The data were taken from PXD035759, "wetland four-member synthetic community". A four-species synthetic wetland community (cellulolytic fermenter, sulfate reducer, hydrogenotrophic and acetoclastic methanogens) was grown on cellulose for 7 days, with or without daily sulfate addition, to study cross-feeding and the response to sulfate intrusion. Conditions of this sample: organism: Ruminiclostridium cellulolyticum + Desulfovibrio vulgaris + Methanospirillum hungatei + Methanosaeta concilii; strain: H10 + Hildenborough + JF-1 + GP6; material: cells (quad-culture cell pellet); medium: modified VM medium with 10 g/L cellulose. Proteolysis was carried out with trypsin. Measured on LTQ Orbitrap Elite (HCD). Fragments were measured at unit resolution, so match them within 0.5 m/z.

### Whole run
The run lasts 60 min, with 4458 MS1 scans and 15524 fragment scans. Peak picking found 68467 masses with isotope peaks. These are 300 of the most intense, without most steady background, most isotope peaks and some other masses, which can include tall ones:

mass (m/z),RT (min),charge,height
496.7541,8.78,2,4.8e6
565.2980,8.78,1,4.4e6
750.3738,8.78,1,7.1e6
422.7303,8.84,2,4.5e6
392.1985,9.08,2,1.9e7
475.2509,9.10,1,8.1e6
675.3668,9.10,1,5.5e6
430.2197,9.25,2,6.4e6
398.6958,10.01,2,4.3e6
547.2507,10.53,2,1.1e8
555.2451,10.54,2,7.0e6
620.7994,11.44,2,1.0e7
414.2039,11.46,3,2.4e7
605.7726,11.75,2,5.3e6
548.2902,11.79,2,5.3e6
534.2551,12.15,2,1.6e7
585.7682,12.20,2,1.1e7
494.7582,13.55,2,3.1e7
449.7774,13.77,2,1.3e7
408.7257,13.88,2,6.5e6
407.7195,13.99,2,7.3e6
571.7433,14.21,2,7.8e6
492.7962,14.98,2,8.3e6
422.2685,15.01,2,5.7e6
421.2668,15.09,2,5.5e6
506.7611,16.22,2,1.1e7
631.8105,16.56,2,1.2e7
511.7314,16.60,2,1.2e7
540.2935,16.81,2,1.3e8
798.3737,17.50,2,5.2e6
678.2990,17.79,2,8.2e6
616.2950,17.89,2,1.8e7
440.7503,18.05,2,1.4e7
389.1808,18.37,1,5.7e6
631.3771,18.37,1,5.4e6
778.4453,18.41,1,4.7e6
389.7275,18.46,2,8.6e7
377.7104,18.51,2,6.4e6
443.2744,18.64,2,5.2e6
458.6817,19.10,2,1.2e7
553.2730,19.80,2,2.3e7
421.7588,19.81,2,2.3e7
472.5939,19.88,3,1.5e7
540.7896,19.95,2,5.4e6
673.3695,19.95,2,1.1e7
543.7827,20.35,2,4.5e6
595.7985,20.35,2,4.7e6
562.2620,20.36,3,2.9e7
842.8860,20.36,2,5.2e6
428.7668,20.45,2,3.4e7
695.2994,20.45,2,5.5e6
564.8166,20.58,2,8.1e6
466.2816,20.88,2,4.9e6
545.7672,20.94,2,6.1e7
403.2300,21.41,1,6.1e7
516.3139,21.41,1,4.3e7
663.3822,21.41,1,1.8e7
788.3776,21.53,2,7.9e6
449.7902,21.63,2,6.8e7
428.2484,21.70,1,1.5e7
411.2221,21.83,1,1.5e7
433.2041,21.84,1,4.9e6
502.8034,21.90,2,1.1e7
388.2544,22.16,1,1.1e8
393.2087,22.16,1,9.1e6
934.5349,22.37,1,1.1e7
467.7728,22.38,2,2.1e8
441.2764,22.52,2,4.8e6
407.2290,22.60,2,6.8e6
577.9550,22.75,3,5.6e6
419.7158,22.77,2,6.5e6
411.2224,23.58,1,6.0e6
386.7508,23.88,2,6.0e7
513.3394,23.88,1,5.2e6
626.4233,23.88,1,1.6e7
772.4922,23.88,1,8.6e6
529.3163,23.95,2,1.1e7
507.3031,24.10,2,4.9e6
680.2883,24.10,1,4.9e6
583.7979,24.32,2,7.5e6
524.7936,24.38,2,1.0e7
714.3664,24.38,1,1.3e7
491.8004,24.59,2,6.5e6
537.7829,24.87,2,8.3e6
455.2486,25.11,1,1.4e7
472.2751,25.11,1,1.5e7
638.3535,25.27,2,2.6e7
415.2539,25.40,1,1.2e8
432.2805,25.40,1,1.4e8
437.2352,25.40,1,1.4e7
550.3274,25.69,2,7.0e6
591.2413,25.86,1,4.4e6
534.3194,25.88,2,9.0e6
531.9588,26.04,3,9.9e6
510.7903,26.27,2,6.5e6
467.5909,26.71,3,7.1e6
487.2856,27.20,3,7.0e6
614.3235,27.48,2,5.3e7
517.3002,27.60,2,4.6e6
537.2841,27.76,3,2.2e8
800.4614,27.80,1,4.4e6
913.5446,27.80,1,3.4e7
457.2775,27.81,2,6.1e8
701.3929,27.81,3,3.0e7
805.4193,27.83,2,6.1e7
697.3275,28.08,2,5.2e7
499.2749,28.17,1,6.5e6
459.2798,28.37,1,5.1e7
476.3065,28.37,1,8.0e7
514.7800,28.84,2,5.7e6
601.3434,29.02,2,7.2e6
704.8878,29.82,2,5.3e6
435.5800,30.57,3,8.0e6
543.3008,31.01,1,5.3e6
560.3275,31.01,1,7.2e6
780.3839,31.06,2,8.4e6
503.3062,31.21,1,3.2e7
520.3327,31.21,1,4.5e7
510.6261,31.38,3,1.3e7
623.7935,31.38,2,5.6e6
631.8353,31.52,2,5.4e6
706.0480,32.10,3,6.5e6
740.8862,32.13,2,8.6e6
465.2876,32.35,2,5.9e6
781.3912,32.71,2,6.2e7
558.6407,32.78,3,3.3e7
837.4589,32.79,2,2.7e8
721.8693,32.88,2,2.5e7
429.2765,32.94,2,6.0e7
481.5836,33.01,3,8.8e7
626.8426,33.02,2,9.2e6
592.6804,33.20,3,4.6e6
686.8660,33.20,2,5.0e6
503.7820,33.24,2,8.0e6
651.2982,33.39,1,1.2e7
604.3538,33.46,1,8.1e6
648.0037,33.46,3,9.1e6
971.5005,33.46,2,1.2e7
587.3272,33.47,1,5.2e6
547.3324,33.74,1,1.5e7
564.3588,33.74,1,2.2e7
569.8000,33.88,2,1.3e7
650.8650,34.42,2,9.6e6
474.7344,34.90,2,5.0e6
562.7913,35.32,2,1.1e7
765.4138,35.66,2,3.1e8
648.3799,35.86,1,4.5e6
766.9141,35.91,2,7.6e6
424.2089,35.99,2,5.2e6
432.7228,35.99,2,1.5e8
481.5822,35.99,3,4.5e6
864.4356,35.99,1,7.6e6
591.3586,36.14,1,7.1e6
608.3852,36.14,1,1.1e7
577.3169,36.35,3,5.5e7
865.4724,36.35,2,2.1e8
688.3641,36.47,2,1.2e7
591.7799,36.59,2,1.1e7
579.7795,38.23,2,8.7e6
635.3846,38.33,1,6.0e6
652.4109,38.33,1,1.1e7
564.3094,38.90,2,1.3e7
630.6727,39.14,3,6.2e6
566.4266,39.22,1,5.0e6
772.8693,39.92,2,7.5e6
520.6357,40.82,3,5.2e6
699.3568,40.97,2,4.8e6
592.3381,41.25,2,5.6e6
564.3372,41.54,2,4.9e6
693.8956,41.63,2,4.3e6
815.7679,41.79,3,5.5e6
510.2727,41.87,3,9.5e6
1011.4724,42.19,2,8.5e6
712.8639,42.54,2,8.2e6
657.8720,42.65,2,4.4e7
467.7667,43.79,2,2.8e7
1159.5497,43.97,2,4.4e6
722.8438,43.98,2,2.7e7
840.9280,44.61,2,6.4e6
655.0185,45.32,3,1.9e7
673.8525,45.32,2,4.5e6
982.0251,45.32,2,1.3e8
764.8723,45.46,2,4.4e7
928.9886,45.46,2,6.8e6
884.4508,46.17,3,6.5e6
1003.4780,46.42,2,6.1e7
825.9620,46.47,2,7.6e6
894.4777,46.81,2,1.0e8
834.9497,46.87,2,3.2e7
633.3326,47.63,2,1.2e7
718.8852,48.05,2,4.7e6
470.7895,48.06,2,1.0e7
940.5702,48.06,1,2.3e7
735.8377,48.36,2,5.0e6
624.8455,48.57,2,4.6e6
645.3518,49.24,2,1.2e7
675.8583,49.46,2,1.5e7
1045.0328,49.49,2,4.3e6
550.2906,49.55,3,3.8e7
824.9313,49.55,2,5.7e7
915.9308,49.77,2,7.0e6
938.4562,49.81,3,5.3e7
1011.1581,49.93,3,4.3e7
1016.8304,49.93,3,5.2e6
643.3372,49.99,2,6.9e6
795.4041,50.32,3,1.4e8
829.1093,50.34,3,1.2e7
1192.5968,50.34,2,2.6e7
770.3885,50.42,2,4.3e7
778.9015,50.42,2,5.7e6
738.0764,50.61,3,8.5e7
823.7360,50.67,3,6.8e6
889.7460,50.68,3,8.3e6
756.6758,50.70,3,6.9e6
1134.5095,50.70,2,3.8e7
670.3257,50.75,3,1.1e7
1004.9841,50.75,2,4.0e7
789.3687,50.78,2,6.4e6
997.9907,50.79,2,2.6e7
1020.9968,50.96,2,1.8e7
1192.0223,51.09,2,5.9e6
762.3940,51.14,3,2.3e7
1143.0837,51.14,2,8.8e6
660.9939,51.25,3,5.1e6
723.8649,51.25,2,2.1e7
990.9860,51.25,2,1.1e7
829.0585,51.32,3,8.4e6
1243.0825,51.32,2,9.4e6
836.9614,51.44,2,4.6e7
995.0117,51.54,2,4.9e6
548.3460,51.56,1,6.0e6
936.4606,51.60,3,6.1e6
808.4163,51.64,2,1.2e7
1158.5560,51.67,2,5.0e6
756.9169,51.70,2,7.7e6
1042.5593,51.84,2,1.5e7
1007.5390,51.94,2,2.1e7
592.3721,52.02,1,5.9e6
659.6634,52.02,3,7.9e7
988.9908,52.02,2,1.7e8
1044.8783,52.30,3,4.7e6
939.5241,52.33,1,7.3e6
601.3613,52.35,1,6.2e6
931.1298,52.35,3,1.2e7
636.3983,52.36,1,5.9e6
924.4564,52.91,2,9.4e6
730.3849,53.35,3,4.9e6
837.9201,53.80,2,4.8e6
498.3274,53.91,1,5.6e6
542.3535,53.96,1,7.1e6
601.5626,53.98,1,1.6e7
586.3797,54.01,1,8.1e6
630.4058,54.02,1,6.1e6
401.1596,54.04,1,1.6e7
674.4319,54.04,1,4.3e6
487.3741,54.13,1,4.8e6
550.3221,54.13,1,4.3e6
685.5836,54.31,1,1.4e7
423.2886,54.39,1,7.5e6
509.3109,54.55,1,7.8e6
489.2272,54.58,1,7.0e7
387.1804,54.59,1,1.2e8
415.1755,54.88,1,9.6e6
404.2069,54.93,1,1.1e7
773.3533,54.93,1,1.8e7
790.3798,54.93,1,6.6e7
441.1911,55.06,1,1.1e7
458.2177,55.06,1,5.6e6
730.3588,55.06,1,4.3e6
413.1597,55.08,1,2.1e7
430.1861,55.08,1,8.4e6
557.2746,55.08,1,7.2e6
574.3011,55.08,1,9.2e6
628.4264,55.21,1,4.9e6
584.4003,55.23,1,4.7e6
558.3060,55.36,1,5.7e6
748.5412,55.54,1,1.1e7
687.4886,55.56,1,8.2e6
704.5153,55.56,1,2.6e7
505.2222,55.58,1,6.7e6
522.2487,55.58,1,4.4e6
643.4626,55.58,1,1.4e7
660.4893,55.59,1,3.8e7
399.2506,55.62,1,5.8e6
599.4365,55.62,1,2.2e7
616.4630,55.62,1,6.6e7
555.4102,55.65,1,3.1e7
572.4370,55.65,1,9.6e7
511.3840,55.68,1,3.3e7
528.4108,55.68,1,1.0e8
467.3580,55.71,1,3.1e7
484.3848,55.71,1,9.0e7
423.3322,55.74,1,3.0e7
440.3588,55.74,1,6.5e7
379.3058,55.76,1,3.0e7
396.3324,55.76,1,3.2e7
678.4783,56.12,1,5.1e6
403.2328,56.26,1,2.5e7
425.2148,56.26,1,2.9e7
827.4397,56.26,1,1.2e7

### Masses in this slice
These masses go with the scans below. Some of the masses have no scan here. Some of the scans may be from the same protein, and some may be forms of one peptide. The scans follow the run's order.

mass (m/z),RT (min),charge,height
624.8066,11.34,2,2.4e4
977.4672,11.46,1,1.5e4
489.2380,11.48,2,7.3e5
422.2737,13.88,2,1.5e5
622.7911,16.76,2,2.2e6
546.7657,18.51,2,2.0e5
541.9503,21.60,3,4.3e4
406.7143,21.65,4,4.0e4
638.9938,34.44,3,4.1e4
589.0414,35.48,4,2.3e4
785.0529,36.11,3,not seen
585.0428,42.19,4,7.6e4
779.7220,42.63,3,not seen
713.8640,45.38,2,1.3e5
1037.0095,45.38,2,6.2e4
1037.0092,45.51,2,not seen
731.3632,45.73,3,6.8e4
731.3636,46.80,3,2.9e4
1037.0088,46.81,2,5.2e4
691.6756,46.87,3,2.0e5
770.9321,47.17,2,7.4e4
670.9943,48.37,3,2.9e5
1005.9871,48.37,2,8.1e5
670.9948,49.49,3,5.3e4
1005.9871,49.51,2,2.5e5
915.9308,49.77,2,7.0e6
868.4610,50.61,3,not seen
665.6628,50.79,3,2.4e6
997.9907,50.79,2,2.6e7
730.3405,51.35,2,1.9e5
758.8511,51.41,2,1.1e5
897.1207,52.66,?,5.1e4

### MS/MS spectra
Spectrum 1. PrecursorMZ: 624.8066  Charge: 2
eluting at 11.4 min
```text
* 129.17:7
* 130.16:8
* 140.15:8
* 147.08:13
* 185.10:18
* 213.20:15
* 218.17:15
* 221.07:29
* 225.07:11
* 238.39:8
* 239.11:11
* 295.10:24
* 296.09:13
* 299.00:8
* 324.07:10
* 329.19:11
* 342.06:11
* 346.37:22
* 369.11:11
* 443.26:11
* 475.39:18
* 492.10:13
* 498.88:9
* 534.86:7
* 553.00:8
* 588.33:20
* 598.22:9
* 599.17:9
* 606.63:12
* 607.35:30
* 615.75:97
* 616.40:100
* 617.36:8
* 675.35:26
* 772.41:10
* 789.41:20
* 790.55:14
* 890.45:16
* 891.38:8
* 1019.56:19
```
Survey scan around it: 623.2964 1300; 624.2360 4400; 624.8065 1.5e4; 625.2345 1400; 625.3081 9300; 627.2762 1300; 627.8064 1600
Assignment: QTETNSLEQAK (99%)
Source protein: Uncharacterized protein (Ccel_0183, B8I4L7)
Ion assignments: [(615.75, "prec-H2O++"), (675.35, "y6+"), (789.41, "y7+"), (588.33, "y5+"), (1019.56, "y9+"), (475.39, "y4+"), (890.45, "y8+"), (213.20, "b2-NH3+"), (218.17, "y2+"), (147.08, "y1+"), (329.19, "y3-NH3+ or y6-H2O++"), (342.06, "b3-NH3+"), (443.26, "b4-NH3+"), (772.41, "y7-NH3+"), (891.38, "y8+ 13C"), (130.16, "y1-NH3+"), (129.17, "y1-H2O+")]

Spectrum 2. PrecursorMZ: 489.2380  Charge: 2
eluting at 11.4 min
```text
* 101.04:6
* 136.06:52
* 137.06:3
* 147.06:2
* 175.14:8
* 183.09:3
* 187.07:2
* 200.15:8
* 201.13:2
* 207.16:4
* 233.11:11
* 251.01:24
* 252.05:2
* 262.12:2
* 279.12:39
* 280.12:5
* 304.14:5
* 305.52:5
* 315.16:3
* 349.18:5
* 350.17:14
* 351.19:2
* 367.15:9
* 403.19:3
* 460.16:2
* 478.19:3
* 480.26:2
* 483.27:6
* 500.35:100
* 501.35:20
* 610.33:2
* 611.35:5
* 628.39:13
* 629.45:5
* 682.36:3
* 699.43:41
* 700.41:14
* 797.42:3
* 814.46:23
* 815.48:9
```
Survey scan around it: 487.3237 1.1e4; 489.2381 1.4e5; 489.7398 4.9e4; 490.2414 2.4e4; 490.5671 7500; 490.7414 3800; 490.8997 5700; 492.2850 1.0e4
Assignment: YDAQPVER (99%)
Source protein: Glycoside hydrolase family 3 domain protein (Ccel_0203, B8I510)
Ion assignments: [(500.35, "y4+"), (699.43, "y6+"), (279.12, "b2+"), (251.01, "a2+ or y4++"), (814.46, "y7+"), (501.35, "y4+ 13C"), (700.41, "y6+ 13C"), (350.17, "b3+"), (628.39, "y5+"), (815.48, "y7+ 13C"), (175.14, "y1+"), (483.27, "y4-NH3+"), (611.35, "y5-NH3+"), (304.14, "y2+"), (629.45, "y5+ 13C"), (682.36, "y6-NH3+"), (797.42, "y7-NH3+"), (403.19, "y3+"), (478.19, "b4+"), (610.33, "y5-H2O+"), (480.26, "prec-H2O++"), (351.19, "b3+ 13C"), (460.16, "b4-H2O+")]

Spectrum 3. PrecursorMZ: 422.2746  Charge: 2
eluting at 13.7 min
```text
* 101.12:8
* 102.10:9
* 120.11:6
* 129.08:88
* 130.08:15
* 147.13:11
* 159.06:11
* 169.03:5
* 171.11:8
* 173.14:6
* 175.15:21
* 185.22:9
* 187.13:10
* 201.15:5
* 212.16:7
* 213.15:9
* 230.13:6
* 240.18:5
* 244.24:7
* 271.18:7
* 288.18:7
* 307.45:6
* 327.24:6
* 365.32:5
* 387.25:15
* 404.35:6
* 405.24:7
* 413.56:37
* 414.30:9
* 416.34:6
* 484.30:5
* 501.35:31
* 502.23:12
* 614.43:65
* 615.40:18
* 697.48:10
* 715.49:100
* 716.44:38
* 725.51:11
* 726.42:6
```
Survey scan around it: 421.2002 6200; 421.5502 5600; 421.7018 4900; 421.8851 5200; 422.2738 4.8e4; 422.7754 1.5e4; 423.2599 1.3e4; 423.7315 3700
Assignment: KTINVLR (99%)
Source protein: Ribosome-recycling factor (frr, B8I6D5)
Ion assignments: [(715.49, "y6+"), (614.43, "y5+"), (716.44, "y6+ 13C"), (413.56, "prec-H2O++"), (501.35, "y4+"), (175.15, "y1+"), (615.40, "y5+ 13C"), (387.25, "y3+"), (502.23, "y4+ 13C"), (697.48, "y6-H2O+"), (213.15, "b2-NH3+"), (101.12, "a1+"), (212.16, "b2-H2O+"), (271.18, "y2-NH3+"), (288.18, "y2+"), (230.13, "b2+"), (484.30, "y4-NH3+")]

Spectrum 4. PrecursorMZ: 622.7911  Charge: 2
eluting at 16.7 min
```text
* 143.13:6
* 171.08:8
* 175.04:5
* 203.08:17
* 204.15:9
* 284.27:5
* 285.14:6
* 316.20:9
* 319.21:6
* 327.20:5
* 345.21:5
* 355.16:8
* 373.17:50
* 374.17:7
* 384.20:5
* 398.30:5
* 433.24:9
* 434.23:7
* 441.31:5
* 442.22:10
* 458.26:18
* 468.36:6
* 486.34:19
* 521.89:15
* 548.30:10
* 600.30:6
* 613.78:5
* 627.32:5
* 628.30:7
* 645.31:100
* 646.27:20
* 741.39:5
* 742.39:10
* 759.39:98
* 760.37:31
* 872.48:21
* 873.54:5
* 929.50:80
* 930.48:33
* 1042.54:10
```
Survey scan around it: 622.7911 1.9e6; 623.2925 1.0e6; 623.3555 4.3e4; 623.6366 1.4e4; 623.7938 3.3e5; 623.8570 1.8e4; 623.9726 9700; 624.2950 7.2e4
Assignment: SDIGINPNN[Deamidated]DGK (55%) / SDIGINPN[Deamidated]NDGK (40%)
Positional isomers that this scan does not fully resolve.
Source protein: Ribosome-recycling factor (frr, B8I6D5)
Ion assignments (best match): [(645.31, "y6+"), (759.39, "y7+"), (929.50, "y9+"), (373.17, "b4+"), (930.48, "y9+ 13C"), (760.37, "y7+ 13C"), (872.48, "y8+"), (646.27, "y6+ 13C"), (486.34, "b5+"), (458.26, "a5+"), (203.08, "b2+"), (521.89, "y10++"), (742.39, "y7-NH3+"), (1042.54, "y10+"), (548.30, "y5+"), (204.15, "y2+"), (316.20, "b3+"), (355.16, "b4-H2O+"), (434.23, "y4+"), (374.17, "b4+ 13C"), (628.30, "y6-NH3+"), (468.36, "b5-H2O+"), (600.30, "b6+"), (319.21, "y3+"), (627.32, "y6-H2O+"), (741.39, "y7-H2O+"), (873.54, "y8+ 13C"), (345.21, "a4+"), (175.04, "a2+"), (613.78, "prec-H2O++")]

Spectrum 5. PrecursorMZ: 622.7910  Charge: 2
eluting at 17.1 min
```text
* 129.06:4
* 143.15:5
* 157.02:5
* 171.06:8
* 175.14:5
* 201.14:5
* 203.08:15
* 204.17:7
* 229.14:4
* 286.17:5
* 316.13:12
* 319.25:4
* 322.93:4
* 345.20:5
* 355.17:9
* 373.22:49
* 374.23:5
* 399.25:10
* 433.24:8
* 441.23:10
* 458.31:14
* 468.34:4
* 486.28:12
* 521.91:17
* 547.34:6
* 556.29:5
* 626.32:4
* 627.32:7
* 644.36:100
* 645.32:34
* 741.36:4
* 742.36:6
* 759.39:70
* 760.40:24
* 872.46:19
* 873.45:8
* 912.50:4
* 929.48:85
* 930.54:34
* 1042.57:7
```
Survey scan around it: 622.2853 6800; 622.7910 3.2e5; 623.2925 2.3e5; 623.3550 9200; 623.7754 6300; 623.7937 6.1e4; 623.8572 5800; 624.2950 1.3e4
Assignment: SDIGIN[Deamidated]PNNDGK (90%) / SDIGINPN[Deamidated]NDGK (10%)
Positional isomers that this scan does not fully resolve.
Source protein: Ribosome-recycling factor (frr, B8I6D5)
Ion assignments (best match): [(644.36, "y6+"), (929.48, "y9+"), (759.39, "y7+"), (373.22, "b4+"), (645.32, "y6+ 13C"), (930.54, "y9+ 13C"), (760.40, "y7+ 13C"), (872.46, "y8+"), (521.91, "y10++"), (203.08, "b2+"), (458.31, "a5+"), (316.13, "b3+"), (486.28, "b5+"), (355.17, "b4-H2O+"), (873.45, "y8+ 13C"), (433.24, "y4+"), (627.32, "y6-NH3+"), (1042.57, "y10+"), (204.17, "y2+"), (547.34, "y5+"), (742.36, "y7-NH3+"), (345.20, "a4+"), (175.14, "a2+"), (374.23, "b4+ 13C"), (322.93, "y6++"), (468.34, "b5-H2O+"), (626.32, "y6-H2O+"), (319.25, "y3+"), (912.50, "y9-NH3+"), (129.06, "y1-H2O+"), (741.36, "y7-H2O+")]

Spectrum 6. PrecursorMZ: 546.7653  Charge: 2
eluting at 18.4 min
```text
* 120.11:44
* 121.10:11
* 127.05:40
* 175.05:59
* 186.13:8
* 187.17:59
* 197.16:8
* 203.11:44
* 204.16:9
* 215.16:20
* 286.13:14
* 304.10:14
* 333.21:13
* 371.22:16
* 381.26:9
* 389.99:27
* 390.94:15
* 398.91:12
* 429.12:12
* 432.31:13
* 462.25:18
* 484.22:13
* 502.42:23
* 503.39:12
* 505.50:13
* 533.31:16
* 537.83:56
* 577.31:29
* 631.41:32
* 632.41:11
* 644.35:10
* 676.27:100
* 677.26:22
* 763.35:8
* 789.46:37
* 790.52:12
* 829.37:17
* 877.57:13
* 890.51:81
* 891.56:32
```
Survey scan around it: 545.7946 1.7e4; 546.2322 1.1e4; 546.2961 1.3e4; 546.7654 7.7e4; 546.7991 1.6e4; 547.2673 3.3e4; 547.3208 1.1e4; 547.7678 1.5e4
Assignment: AMTIVDEEGK (99%)
Source protein: Glycoside hydrolase family 3 domain protein (Ccel_0203, B8I510)
Ion assignments: [(676.27, "y6+"), (890.51, "y8+"), (175.05, "a2+"), (187.17, "y2-NH3+"), (537.83, "prec-H2O++"), (203.11, "b2+"), (789.46, "y7+"), (891.56, "y8+ 13C"), (631.41, "b6+"), (577.31, "y5+"), (502.42, "y9-H2O++"), (677.26, "y6+ 13C"), (462.25, "y4+"), (304.10, "b3+"), (286.13, "b3-H2O+"), (333.21, "y3+"), (790.52, "y7+ 13C"), (632.41, "b6+ 13C"), (204.16, "y2+"), (186.13, "y2-H2O+")]

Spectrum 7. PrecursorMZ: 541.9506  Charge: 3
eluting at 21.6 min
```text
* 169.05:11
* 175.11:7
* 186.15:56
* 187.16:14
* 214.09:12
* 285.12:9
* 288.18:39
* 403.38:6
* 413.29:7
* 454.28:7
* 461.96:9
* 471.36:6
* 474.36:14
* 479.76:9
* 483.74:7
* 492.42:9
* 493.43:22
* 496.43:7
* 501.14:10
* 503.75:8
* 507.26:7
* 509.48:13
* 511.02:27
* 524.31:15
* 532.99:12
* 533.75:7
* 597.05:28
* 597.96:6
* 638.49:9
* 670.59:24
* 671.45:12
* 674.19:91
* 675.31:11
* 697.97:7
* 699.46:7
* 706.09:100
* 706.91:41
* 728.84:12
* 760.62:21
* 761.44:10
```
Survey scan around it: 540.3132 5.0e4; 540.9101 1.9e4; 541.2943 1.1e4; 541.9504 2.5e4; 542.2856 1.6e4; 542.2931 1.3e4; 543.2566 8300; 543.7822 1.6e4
Assignment: NVAM[Oxidation]GDITGRPHIAR (90%)
Source protein: PHP domain protein (Ccel_0818, B8I8G3)
Ion assignments: [(706.09, "y13++"), (186.15, "a2+"), (597.05, "y11++"), (511.02, "y9++"), (670.59, "y12++"), (214.09, "b2+"), (285.12, "b3+"), (175.11, "y1+"), (507.26, "b10-H2O++"), (454.28, "y8++"), (496.43, "y4+")]

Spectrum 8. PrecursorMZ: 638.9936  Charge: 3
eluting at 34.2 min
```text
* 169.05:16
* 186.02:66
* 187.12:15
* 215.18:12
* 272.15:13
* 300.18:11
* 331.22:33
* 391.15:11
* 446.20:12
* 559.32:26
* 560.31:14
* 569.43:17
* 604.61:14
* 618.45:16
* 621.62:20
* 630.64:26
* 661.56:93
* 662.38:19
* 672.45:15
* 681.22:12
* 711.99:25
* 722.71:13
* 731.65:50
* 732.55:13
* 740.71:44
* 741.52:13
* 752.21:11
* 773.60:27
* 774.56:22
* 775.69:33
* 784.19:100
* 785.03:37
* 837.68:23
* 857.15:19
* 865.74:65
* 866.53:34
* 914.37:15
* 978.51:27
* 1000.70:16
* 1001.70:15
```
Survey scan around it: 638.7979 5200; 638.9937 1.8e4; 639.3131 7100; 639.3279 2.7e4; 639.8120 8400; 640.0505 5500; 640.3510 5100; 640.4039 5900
Assignment: ANYSGTPSHNITILDGVR (99%)
Source protein: Glycoside hydrolase family 3 domain protein (Ccel_0203, B8I510)
Ion assignments: [(784.19, "y15++"), (661.56, "y12++"), (186.02, "b2+"), (865.74, "y16++"), (740.71, "y14++"), (331.22, "y3+"), (773.60, "y7+"), (559.32, "y5+"), (711.99, "y13++"), (569.43, "y10++"), (1000.70, "y9+"), (169.05, "b2-NH3+"), (672.45, "y6+"), (446.20, "y4+")]

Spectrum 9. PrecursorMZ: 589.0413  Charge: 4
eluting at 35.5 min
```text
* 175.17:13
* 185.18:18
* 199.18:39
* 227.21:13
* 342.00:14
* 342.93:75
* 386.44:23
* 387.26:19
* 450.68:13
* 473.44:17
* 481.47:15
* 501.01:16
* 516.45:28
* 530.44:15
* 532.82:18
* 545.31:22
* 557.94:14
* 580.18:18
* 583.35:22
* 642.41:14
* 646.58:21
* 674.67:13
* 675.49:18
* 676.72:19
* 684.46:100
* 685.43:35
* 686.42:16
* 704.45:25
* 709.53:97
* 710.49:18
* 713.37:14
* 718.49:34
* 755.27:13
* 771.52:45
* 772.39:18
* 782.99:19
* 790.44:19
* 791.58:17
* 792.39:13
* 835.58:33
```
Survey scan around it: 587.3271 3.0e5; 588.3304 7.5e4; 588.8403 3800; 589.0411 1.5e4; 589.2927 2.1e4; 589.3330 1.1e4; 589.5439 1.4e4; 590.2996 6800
Assignment: IIDLHTHSTASDGSM[Oxidation]SPAELVR (99%)
Source protein: PHP domain protein (Ccel_0818, B8I8G3)
Ion assignments: [(684.46, "y6+"), (342.93, "y6++"), (771.52, "y7+"), (199.18, "a2+"), (685.43, "y6+ 13C"), (718.49, "b14++"), (835.58, "b16++"), (516.45, "y4+"), (386.44, "y7++"), (545.31, "b10++"), (646.58, "b12++"), (782.99, "b15-H2O++"), (772.39, "y7+ 13C"), (175.17, "y1+"), (227.21, "b2+")]

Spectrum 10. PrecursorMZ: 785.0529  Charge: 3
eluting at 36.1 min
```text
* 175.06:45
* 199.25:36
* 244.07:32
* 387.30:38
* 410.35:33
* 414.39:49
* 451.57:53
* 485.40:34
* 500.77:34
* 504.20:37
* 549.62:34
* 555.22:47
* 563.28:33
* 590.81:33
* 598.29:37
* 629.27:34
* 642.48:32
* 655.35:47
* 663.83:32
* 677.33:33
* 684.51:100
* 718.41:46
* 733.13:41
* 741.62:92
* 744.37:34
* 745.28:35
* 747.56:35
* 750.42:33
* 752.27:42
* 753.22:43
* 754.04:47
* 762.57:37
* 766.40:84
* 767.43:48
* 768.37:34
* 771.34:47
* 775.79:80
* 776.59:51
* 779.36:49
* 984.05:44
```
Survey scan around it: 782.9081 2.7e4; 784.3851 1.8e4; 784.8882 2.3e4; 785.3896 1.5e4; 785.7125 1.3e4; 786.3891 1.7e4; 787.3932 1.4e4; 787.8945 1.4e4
The same neutral mass as scan 9, at another charge. Recurring here: scan 9's b14++, y1+, y6+ and y7+.
Assignment: IIDLHTHSTASDGSM[Oxidation]SPAELVR (90%)
Source protein: PHP domain protein (Ccel_0818, B8I8G3)
Ion assignments: [(684.51, "y6+"), (779.36, "prec-H2O+++"), (771.34, "y7+"), (718.41, "b14++"), (175.06, "y1+"), (984.05, "b19++"), (387.30, "y3+"), (762.57, "y15++"), (199.25, "a2+"), (747.56, "y21+++")]

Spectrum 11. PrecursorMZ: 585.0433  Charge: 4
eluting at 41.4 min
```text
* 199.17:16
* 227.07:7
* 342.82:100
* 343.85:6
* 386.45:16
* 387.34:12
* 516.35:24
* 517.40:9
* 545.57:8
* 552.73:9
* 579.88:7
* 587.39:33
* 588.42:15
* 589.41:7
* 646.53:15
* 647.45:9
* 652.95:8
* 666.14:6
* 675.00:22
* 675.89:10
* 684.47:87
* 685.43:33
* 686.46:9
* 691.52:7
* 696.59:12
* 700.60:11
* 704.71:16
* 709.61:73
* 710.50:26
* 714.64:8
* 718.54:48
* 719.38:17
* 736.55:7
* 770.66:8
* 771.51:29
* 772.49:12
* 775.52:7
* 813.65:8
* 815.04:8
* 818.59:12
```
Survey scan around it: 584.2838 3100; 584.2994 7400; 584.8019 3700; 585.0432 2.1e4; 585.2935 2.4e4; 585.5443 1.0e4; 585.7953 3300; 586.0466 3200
Relative to scan 9, the neutral mass is about 15.99 Da lighter. Recurring here: that scan's b10++, b12++, b14++, y4+, y6+, y6++, y7+ and y7++.
Assignment: IIDLHTHSTASDGSMSPAELVR (99%)
Source protein: PHP domain protein (Ccel_0818, B8I8G3)
Ion assignments: [(342.82, "y6++"), (684.47, "y6+"), (709.61, "b14-H2O++"), (718.54, "b14++"), (587.39, "y5+"), (685.43, "y6+ 13C"), (771.51, "y7+"), (516.35, "y4+"), (675.00, "b13++"), (199.17, "a2+"), (704.71, "y20+++"), (386.45, "y7++"), (588.42, "y5+ 13C"), (646.53, "b12++"), (818.59, "b16-H2O++"), (387.34, "y3+"), (772.49, "y7+ 13C"), (517.40, "y4+ 13C"), (545.57, "b10++"), (579.88, "b11-H2O++")]

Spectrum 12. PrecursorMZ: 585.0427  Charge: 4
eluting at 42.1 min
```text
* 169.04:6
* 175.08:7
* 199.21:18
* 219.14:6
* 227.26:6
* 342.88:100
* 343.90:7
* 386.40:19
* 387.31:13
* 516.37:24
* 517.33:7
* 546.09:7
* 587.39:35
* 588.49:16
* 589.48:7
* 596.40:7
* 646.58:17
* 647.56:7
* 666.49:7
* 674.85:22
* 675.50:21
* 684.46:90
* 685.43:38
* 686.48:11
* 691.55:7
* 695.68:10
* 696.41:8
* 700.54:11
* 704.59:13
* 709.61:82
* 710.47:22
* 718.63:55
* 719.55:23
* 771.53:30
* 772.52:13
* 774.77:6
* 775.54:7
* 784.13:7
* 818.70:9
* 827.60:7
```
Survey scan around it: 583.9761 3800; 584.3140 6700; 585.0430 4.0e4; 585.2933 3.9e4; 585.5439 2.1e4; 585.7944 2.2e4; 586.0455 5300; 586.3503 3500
Same precursor as scan 11. The peaks in common include scan 11's y3+, y4+, y5+, y6+, y6++, y7+, y7++ and y20+++.
Assignment: IIDLHTHSTASDGSMSPAELVR (99%)
Source protein: PHP domain protein (Ccel_0818, B8I8G3)
Ion assignments: [(342.88, "y6++"), (684.46, "y6+"), (709.61, "b14-H2O++"), (718.63, "b14++"), (685.43, "y6+ 13C"), (587.39, "y5+"), (771.53, "y7+"), (516.37, "y4+"), (674.85, "b13++"), (386.40, "y7++"), (199.21, "a2+"), (646.58, "b12++"), (588.49, "y5+ 13C"), (704.59, "y20+++"), (387.31, "y3+"), (772.52, "y7+ 13C"), (818.70, "b16-H2O++"), (827.60, "b16++"), (517.33, "y4+ 13C"), (784.13, "b15++"), (175.08, "y1+"), (227.26, "b2+")]

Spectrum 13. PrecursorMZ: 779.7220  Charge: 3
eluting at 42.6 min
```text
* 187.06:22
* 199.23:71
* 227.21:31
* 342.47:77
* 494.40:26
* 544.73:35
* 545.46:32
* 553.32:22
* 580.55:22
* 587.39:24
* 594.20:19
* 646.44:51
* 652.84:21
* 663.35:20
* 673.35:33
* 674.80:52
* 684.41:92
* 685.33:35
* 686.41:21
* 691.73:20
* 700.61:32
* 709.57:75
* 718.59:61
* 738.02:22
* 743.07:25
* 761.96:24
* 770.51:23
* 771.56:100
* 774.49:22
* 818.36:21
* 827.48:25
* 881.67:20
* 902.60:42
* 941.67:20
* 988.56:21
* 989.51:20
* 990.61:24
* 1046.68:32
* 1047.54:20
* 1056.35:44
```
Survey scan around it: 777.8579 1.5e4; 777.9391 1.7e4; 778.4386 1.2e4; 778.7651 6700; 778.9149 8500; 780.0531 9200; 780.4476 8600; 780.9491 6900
Same neutral mass as scan 11, at another charge. Recurring here: scan 11's b10++, b12++, b13++, b14++, y5+, y6+ and y7+.
Assignment: IIDLHTHSTASDGSMSPAELVR (90%)
Source protein: PHP domain protein (Ccel_0818, B8I8G3)
Ion assignments: [(771.56, "y7+"), (684.41, "y6+"), (342.47, "b3+"), (709.57, "b14-H2O++"), (199.23, "a2+"), (718.59, "b14++"), (674.80, "b13++"), (646.44, "b12++"), (1056.35, "y20++"), (902.60, "y8+"), (685.33, "y6+ 13C"), (1046.68, "y10+"), (545.46, "b10++"), (227.21, "b2+"), (827.48, "b16++"), (587.39, "y5+"), (1047.54, "y10+ 13C")]

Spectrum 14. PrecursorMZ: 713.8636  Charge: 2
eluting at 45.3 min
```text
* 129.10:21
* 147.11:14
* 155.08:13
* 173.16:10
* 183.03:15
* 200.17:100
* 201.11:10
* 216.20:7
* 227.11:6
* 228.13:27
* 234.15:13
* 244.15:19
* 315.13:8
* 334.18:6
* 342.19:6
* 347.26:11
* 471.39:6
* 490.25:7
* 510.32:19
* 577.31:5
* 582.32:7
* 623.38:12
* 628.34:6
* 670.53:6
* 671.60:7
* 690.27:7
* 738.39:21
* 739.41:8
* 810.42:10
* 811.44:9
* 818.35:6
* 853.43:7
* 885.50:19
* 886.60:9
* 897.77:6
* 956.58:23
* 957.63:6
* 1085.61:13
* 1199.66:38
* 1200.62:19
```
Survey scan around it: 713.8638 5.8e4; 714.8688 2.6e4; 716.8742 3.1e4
Assignment: NINEAFDIYLSK (99%)
Source protein: PHP domain protein (Ccel_0818, B8I8G3)
Ion assignments: [(200.17, "a2+"), (1199.66, "y10+"), (228.13, "b2+"), (956.58, "y8+"), (129.10, "y1-H2O+"), (738.39, "y6+"), (510.32, "y4+"), (1200.62, "y10+ 13C"), (885.50, "y7+"), (147.11, "y1+"), (1085.61, "y9+"), (234.15, "y2+"), (623.38, "y5+"), (347.26, "y3+"), (886.60, "y7+ 13C"), (739.41, "y6+ 13C"), (216.20, "y2-H2O+"), (471.39, "b4+"), (342.19, "b3+"), (957.63, "y8+ 13C")]

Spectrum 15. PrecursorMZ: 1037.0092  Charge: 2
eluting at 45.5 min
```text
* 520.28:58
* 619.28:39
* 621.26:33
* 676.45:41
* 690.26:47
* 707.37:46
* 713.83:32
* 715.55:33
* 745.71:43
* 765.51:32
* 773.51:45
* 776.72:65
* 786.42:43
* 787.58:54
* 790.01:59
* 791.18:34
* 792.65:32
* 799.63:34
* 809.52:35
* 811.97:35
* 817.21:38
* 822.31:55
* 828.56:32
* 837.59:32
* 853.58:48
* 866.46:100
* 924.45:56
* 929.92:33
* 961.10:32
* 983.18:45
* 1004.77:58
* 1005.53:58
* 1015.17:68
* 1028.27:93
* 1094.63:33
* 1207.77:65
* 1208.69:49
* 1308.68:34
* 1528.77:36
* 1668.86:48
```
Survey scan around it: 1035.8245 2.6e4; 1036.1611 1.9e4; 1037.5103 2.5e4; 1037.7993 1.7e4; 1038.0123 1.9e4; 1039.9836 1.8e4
Assignment: RYAEVASFIGITGSTDEEK (99%)
Source protein: Aldehyde-alcohol dehydrogenase (Ccel_3198, B8I0G2)
Ion assignments: [(866.46, "y8+"), (1028.27, "prec-H2O++"), (1207.77, "b11+"), (520.28, "y4+ or b4+"), (924.45, "b8+"), (1208.69, "b11+ 13C"), (1668.86, "b16+"), (690.26, "b6+"), (619.28, "b5+"), (1308.68, "b12+"), (1094.63, "b10+"), (621.26, "y5+"), (765.51, "y7+")]

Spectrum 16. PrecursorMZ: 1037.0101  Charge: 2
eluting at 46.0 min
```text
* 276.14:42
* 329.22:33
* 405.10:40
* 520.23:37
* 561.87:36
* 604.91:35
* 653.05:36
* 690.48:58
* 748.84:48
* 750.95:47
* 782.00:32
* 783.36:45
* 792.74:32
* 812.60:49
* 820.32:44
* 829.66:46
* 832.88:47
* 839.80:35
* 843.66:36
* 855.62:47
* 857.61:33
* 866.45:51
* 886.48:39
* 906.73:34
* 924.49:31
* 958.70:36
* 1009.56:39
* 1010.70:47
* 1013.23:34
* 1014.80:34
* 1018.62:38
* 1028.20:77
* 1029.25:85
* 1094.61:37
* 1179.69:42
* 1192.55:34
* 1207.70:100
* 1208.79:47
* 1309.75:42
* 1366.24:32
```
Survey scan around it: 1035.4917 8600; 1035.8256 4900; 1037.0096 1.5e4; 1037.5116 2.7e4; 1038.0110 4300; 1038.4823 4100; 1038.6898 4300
The same precursor as scan 15 and at about the same time. Recurring here: that scan's b6+, b8+, b10+, b11+ and y8+.
Assignment: RYAEVASFIGITGSTDEEK (90%)
Source protein: Aldehyde-alcohol dehydrogenase (Ccel_3198, B8I0G2)
Ion assignments: [(1207.70, "b11+"), (1028.20, "prec-H2O++"), (690.48, "b6+"), (866.45, "y8+"), (1208.79, "b11+ 13C"), (276.14, "y2+"), (405.10, "y3+"), (1094.61, "b10+"), (520.23, "y4+ or b4+"), (924.49, "b8+")]

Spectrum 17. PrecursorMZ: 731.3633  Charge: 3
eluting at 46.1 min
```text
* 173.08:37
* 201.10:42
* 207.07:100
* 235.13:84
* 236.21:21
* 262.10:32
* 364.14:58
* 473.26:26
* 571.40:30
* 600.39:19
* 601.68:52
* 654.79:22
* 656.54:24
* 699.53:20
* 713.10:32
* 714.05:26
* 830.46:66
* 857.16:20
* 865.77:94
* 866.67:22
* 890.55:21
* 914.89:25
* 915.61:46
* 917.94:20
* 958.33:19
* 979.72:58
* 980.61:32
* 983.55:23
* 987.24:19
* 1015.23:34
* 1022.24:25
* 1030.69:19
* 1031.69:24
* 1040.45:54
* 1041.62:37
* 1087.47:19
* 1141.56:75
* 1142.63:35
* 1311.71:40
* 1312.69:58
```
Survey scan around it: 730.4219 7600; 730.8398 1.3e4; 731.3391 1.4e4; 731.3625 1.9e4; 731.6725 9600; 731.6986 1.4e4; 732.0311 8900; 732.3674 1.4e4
Assignment: YAEVASFIGITGSTDEEKFK (90%)
Source protein: Aldehyde-alcohol dehydrogenase (Ccel_3198, B8I0G2)
Ion assignments: [(207.07, "a2+"), (865.77, "y16++"), (235.13, "b2+"), (1141.56, "y10+"), (979.72, "y18++"), (364.14, "b3+"), (1040.45, "y9+"), (1311.71, "y12+"), (1041.62, "y9+ 13C"), (1142.63, "y10+ 13C"), (1015.23, "y19++"), (713.10, "y13++"), (571.40, "y10++"), (914.89, "y17++"), (656.54, "y12++"), (983.55, "y8+"), (699.53, "b14++")]

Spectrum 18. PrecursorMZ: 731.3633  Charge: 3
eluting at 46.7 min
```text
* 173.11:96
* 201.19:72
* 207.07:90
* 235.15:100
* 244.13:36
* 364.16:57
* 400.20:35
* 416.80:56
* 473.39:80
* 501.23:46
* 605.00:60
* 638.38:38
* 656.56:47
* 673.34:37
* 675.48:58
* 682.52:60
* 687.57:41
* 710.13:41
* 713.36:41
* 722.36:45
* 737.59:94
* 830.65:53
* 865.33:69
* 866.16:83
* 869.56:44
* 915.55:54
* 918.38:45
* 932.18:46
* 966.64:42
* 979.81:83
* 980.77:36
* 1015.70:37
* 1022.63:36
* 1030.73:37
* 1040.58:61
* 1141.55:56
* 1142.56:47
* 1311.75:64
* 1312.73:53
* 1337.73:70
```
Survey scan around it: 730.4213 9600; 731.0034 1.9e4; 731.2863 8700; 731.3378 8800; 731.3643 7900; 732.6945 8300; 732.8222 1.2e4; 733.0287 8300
Same precursor as scan 17. Recurring here: that scan's b3+, y9+, y10+, y12+, y12++, y13++, y16++ and y18++.
Assignment: YAEVASFIGITGSTDEEKFK (90%)
Source protein: Aldehyde-alcohol dehydrogenase (Ccel_3198, B8I0G2)
Ion assignments: [(235.15, "b2+"), (207.07, "a2+"), (979.81, "y18++"), (865.33, "y16++"), (1311.75, "y12+"), (1040.58, "y9+"), (364.16, "b3+"), (1141.55, "y10+"), (1312.73, "y12+ 13C"), (1142.56, "y10+ 13C"), (656.56, "y12++"), (713.36, "y13++")]

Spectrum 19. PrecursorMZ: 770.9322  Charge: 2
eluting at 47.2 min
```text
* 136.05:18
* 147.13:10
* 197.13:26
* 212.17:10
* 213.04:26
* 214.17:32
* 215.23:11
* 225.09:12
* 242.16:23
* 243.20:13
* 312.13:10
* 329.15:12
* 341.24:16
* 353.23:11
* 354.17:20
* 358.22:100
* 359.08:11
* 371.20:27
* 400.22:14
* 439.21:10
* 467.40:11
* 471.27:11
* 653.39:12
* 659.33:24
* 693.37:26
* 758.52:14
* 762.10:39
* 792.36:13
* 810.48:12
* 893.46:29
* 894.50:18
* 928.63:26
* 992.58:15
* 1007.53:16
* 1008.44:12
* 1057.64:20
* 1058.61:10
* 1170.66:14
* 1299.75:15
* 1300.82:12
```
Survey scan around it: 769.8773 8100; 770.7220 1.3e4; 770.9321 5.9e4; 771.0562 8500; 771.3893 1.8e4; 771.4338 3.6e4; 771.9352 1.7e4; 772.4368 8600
Assignment: QLELEGLVTSIPNK (99%)
Source protein: Transcriptional regulator, GntR family (Ccel_2175, B8I484)
Ion assignments: [(358.22, "y3+"), (762.10, "prec-H2O++"), (214.17, "a2+"), (371.20, "b3+"), (928.63, "y9+"), (659.33, "y6+"), (242.16, "b2+"), (354.17, "b3-NH3+"), (1057.64, "y10+"), (341.24, "y3-NH3+"), (1299.75, "y12+"), (758.52, "y7+"), (1170.66, "y11+"), (653.39, "b6-NH3+"), (225.09, "b2-NH3+"), (1300.82, "y12+ 13C"), (353.23, "b3-H2O+"), (359.08, "y3+ 13C"), (471.27, "y4+"), (467.40, "b4-NH3+"), (147.13, "y1+"), (1058.61, "y10+ 13C")]

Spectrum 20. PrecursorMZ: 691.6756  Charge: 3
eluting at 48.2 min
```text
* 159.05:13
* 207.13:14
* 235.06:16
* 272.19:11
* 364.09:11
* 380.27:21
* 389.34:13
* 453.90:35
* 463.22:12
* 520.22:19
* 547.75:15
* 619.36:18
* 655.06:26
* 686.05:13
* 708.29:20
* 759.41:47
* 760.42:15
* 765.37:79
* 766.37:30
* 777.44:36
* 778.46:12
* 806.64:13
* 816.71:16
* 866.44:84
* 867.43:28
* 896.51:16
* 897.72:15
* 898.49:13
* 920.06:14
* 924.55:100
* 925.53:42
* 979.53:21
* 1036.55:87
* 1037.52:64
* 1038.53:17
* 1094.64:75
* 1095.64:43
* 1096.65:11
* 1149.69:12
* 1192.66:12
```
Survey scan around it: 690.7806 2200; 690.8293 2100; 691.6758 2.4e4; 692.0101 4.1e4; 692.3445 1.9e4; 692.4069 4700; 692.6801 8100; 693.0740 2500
The same neutral mass as scan 16, in a different charge state, but 2 min later. Shared peaks include that scan's b8+, b10+ and y8+.
Assignment: RYAEVASFIGITGSTDEEK (99%)
Source protein: Aldehyde-alcohol dehydrogenase (Ccel_3198, B8I0G2)
Ion assignments: [(924.55, "b8+"), (1036.55, "y10+"), (866.44, "y8+"), (765.37, "y7+"), (1094.64, "b10+"), (1037.52, "y10+ 13C"), (759.41, "b7-H2O+"), (1095.64, "b10+ 13C"), (925.53, "b8+ 13C"), (766.37, "y7+ 13C"), (867.43, "y8+ 13C"), (655.06, "b12++"), (979.53, "y9+"), (708.29, "y6+"), (520.22, "y4+"), (619.36, "b5+"), (896.51, "a8+"), (547.75, "b10++"), (686.05, "prec-H2O+++"), (389.34, "b7++"), (1149.69, "y11+")]

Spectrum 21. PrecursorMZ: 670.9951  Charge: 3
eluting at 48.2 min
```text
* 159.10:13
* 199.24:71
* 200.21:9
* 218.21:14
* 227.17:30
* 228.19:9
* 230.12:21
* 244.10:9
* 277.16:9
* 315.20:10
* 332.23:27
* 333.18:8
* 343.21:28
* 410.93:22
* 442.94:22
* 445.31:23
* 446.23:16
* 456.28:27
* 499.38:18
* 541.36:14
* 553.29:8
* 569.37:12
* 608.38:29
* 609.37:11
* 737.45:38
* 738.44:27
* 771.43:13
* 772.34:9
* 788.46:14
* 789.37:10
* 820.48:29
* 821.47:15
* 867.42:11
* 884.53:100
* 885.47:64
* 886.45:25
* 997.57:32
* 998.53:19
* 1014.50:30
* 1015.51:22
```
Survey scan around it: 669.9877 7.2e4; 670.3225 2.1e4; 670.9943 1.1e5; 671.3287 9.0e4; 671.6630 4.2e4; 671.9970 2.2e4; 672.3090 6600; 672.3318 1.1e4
Assignment: IINDLSDNEIM[Oxidation]EYLNAK (99%)
Source protein: Uncharacterized protein (Ccel_0183, B8I4L7)
Ion assignments: [(884.53, "y7+"), (199.24, "a2+"), (737.45, "y6+"), (997.57, "y8+"), (227.17, "b2+"), (1014.50, "b9+"), (608.38, "y5+"), (456.28, "b4+"), (332.23, "y3+"), (445.31, "y4+"), (442.94, "y7++"), (1015.51, "b9+ 13C"), (998.53, "y8+ 13C"), (499.38, "y8++"), (218.21, "y2+"), (541.36, "a5+"), (771.43, "b7+"), (569.37, "b5+"), (867.42, "y7-NH3+ or b8-H2O+"), (609.37, "y5+ 13C"), (315.20, "y3-NH3+")]

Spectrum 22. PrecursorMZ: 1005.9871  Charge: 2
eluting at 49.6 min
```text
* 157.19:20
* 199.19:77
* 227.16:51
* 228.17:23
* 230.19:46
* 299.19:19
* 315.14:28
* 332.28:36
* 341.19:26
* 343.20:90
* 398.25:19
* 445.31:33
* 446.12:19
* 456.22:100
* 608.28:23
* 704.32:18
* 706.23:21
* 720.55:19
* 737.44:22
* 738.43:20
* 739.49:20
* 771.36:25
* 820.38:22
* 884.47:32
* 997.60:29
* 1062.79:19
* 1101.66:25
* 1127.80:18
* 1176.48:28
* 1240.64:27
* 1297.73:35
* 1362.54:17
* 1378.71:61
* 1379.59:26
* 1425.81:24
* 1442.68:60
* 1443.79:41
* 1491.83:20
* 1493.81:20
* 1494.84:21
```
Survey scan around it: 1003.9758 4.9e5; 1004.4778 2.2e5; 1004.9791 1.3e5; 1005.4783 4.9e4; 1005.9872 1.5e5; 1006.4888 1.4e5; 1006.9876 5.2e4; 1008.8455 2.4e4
The same neutral mass as scan 21, at another charge. Shared peaks include that scan's b2+, b4+, b7+, y3+, y4+, y5+, y6+ and y7+.
Assignment: IINDLSDNEIM[Oxidation]EYLNAK (99%)
Source protein: Uncharacterized protein (Ccel_0183, B8I4L7)
Ion assignments: [(456.22, "b4+"), (199.19, "a2+"), (1442.68, "y12+"), (227.16, "b2+"), (1443.79, "y12+ 13C"), (332.28, "y3+"), (445.31, "y4+"), (884.47, "y7+"), (315.14, "y3-NH3+"), (1240.64, "y10+"), (341.19, "b3+"), (771.36, "b7+"), (608.28, "y5+"), (737.44, "y6+")]

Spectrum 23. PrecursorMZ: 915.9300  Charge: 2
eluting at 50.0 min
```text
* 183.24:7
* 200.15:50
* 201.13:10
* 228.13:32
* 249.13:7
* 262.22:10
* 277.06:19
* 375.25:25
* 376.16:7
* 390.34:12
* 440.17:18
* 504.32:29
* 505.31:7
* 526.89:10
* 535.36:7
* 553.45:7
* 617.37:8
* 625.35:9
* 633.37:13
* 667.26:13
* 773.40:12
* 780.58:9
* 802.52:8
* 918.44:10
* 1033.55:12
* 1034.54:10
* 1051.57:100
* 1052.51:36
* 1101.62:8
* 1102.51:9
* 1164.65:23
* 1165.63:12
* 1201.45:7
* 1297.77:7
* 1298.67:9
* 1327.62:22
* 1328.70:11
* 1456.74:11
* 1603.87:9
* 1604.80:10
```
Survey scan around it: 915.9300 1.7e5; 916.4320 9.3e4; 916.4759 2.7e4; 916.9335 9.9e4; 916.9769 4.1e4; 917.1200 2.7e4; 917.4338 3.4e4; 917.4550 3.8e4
Assignment: NIFEYLPSAYENGAKD (99%)
Source protein: Aldehyde-alcohol dehydrogenase (Ccel_3198, B8I0G2)
Ion assignments: [(1051.57, "y10+"), (200.15, "a2+"), (1052.51, "y10+ 13C"), (228.13, "b2+"), (504.32, "y5+ or b4+"), (375.25, "b3+"), (1164.65, "y11+"), (1327.62, "y12+ or b11+"), (633.37, "y6+"), (667.26, "b5+"), (390.34, "y4+"), (1165.63, "y11+ 13C"), (1033.55, "y10-H2O+"), (1456.74, "y13+"), (262.22, "y2+"), (1604.80, "y14+ 13C"), (780.58, "b6+"), (1603.87, "y14+"), (802.52, "y14++"), (376.16, "b3+ 13C")]

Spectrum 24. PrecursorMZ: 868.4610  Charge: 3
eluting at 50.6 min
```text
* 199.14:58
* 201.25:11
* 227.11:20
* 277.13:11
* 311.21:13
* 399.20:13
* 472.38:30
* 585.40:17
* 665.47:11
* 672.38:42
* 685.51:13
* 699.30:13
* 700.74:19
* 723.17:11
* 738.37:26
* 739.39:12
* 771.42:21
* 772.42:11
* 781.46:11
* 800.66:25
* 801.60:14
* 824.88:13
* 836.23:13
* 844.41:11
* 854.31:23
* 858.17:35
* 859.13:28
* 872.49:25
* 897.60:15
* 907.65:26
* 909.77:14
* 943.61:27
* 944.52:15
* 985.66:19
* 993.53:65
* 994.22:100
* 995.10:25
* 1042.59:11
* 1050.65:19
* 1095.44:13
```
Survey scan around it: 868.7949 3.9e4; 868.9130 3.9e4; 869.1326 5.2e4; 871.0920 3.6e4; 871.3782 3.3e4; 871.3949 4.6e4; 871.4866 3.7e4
Assignment: LTIDYYGAPTPIQQVATVSIPEAR (90%)
Source protein: Ribosome-recycling factor (frr, B8I6D5)
Ion assignments: [(672.38, "y6+"), (472.38, "y4+"), (943.61, "y9+"), (872.49, "y8+"), (854.31, "y16++"), (771.42, "y7+"), (585.40, "y5+"), (897.60, "b8+"), (944.52, "y9+ 13C"), (1095.44, "b10+"), (1042.59, "y10+"), (781.46, "b14++"), (772.42, "y7+ 13C")]

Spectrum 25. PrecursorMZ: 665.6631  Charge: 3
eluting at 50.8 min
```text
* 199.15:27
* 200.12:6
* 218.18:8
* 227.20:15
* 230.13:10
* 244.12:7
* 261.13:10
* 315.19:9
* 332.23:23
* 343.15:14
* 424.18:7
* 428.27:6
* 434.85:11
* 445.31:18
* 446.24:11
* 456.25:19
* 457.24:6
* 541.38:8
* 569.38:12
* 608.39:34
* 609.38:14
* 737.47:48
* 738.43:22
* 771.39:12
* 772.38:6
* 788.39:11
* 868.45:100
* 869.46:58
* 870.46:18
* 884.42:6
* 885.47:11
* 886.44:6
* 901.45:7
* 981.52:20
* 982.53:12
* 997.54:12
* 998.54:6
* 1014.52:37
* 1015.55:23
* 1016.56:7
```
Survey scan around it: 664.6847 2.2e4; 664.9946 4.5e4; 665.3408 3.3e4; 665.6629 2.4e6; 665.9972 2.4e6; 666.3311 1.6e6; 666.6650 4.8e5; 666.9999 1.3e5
Compared with scan 22, this peptide measures about 15.99 Da lighter. Recurring here: scan 22's b2+, b4+, b7+, y3+, y4+, y5+ and y6+. Shifted by that mass: that scan's y7+ to 868.45.
Assignment: IINDLSDNEIMEYLNAK (99%)
Source protein: Uncharacterized protein (Ccel_0183, B8I4L7)
Ion assignments: [(868.45, "y7+"), (869.46, "y7+ 13C"), (737.47, "y6+"), (1014.52, "b9+"), (608.39, "y5+"), (199.15, "a2+"), (332.23, "y3+"), (1015.55, "b9+ 13C"), (738.43, "y6+ 13C"), (981.52, "y8+"), (456.25, "b4+"), (445.31, "y4+"), (227.20, "b2+"), (609.38, "y5+ 13C"), (569.38, "b5+"), (771.39, "b7+"), (982.53, "y8+ 13C"), (885.47, "b8+"), (315.19, "y3-NH3+"), (541.38, "a5+"), (218.18, "y2+"), (772.38, "b7+ 13C"), (457.24, "b4+ 13C"), (886.44, "b8+ 13C")]

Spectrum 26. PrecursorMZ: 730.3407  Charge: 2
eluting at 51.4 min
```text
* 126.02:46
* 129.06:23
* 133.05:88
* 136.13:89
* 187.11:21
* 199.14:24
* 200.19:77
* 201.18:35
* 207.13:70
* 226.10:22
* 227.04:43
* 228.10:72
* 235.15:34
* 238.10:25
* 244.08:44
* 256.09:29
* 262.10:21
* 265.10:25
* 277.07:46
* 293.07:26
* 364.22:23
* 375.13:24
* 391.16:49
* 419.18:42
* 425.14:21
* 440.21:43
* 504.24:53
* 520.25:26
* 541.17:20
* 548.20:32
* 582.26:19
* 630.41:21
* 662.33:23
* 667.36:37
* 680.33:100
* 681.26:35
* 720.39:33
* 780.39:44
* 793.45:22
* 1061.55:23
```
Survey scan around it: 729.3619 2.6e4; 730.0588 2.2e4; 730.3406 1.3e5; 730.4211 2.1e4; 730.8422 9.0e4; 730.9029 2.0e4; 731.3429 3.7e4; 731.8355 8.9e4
Compared with scan 23, this peptide measures about 371.18 Da lighter. The peaks in common include that scan's b2+, b3+, b5+ and b6+. Moved by the same mass: that scan's y6+ to 262.10 (y2+ here), y10+ to 680.33 (y6+ here), y11+ to 793.45 (y7+ here).
Assignment: NIFEYLPSAYEN (99%)
Source protein: Aldehyde-alcohol dehydrogenase (Ccel_3198, B8I0G2)
Ion assignments: [(680.33, "y6+"), (136.13, "Y immonium"), (133.05, "y1+"), (200.19, "a2+"), (228.10, "b2+"), (504.24, "b4+"), (780.39, "b6+"), (667.36, "b5+"), (681.26, "y6+ 13C"), (375.13, "b3+"), (662.33, "y6-H2O+"), (793.45, "y7+"), (262.10, "y2+"), (425.14, "y3+")]

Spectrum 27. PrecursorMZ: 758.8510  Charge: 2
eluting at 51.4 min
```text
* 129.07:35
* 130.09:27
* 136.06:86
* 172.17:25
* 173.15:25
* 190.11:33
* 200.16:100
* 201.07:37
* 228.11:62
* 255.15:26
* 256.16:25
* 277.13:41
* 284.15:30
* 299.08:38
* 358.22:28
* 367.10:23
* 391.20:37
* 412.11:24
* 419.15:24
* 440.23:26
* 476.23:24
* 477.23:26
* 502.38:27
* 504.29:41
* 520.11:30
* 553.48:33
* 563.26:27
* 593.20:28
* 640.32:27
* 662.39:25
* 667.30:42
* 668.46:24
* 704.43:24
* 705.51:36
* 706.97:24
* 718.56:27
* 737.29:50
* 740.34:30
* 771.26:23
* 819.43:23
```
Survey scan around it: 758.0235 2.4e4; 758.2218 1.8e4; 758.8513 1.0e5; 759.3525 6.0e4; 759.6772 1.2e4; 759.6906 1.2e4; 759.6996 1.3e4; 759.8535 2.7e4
Against scan 26, this peptide measures about 57.02 Da heavier. The peaks in common include that scan's b2+, b4+ and b5+. Moved by the same mass: that scan's y1+ to 190.11 (y2+ here), y6+ to 737.29 (y7+ here).
Assignment: NIFEYLPSAYENG (99%)
Source protein: Aldehyde-alcohol dehydrogenase (Ccel_3198, B8I0G2)
Ion assignments: [(200.16, "a2+"), (136.06, "Y immonium"), (228.11, "b2+"), (737.29, "y7+"), (667.30, "b5+"), (504.29, "b4+"), (190.11, "y2+"), (358.22, "b3-NH3+"), (640.32, "y6+"), (173.15, "y2-NH3+"), (172.17, "y2-H2O+"), (476.23, "a4+")]

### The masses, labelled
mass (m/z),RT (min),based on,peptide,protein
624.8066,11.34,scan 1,QTETNSLEQAK,Uncharacterized protein (B8I4L7)
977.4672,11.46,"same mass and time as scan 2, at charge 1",YDAQPVER,Glycoside hydrolase family 3 domain protein (B8I510)
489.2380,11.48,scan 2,YDAQPVER,Glycoside hydrolase family 3 domain protein (B8I510)
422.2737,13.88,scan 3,KTINVLR,frr
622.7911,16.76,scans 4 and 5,SDIGIN[Deamidated]PNNDGK (site uncertain),frr
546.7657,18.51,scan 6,AMTIVDEEGK,Glycoside hydrolase family 3 domain protein (B8I510)
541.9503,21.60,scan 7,NVAM[Oxidation]GDITGRPHIAR,PHP domain protein (B8I8G3)
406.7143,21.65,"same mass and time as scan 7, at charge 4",NVAM[Oxidation]GDITGRPHIAR,PHP domain protein (B8I8G3)
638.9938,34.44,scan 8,ANYSGTPSHNITILDGVR,Glycoside hydrolase family 3 domain protein (B8I510)
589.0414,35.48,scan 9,IIDLHTHSTASDGSM[Oxidation]SPAELVR,PHP domain protein (B8I8G3)
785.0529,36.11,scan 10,IIDLHTHSTASDGSM[Oxidation]SPAELVR,PHP domain protein (B8I8G3)
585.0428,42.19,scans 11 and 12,IIDLHTHSTASDGSMSPAELVR,PHP domain protein (B8I8G3)
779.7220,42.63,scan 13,IIDLHTHSTASDGSMSPAELVR,PHP domain protein (B8I8G3)
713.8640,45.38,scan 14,NINEAFDIYLSK,PHP domain protein (B8I8G3)
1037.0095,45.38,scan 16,RYAEVASFIGITGSTDEEK,Aldehyde-alcohol dehydrogenase (B8I0G2)
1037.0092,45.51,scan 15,RYAEVASFIGITGSTDEEK,Aldehyde-alcohol dehydrogenase (B8I0G2)
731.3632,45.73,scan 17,YAEVASFIGITGSTDEEKFK,Aldehyde-alcohol dehydrogenase (B8I0G2)
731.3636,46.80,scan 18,YAEVASFIGITGSTDEEKFK,Aldehyde-alcohol dehydrogenase (B8I0G2)
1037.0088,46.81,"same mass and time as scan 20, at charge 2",RYAEVASFIGITGSTDEEK,Aldehyde-alcohol dehydrogenase (B8I0G2)
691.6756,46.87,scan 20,RYAEVASFIGITGSTDEEK,Aldehyde-alcohol dehydrogenase (B8I0G2)
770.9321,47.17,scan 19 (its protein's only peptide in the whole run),QLELEGLVTSIPNK,"Transcriptional regulator, GntR family (B8I484) (rests on one peptide)"
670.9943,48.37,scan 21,IINDLSDNEIM[Oxidation]EYLNAK,Uncharacterized protein (B8I4L7)
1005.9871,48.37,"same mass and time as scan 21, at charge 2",IINDLSDNEIM[Oxidation]EYLNAK,Uncharacterized protein (B8I4L7)
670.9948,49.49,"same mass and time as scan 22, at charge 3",IINDLSDNEIM[Oxidation]EYLNAK,Uncharacterized protein (B8I4L7)
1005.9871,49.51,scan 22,IINDLSDNEIM[Oxidation]EYLNAK,Uncharacterized protein (B8I4L7)
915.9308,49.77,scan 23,NIFEYLPSAYENGAKD,Aldehyde-alcohol dehydrogenase (B8I0G2)
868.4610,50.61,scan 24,LTIDYYGAPTPIQQVATVSIPEAR,frr
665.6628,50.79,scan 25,IINDLSDNEIMEYLNAK,Uncharacterized protein (B8I4L7)
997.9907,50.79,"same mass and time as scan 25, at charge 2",IINDLSDNEIMEYLNAK,Uncharacterized protein (B8I4L7)
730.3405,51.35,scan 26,NIFEYLPSAYEN,Aldehyde-alcohol dehydrogenase (B8I0G2)
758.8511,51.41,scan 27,NIFEYLPSAYENG,Aldehyde-alcohol dehydrogenase (B8I0G2)
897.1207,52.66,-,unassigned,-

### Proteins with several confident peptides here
- Scans 1, 21, 22 and 25: 2 peptides of Uncharacterized protein (Ccel_0183, B8I4L7). These scans cover residues 29-39 and 51-67 of its 334 residues.
- Scans 2, 6 and 8: 3 peptides of Glycoside hydrolase family 3 domain protein (Ccel_0203, B8I510). These scans cover residues 35-42, 382-399 and 666-675 of its 712 residues.
- Scans 3, 4, 5 and 24: 3 peptides of Ribosome-recycling factor (frr, B8I6D5). These scans cover residues 15-21, 40-63 and 85-96 of its 185 residues.
- Scans 7, 9, 10, 11, 12, 13 and 14: 3 peptides of PHP domain protein (Ccel_0818, B8I8G3). These scans cover residues 4-25, 125-139 and 149-160 of its 285 residues.
- Scans 15, 16, 17, 18, 20, 23, 26 and 27: 5 peptides of Aldehyde-alcohol dehydrogenase (Ccel_3198, B8I0G2). These scans cover residues 685-700 and 778-798 of its 867 residues.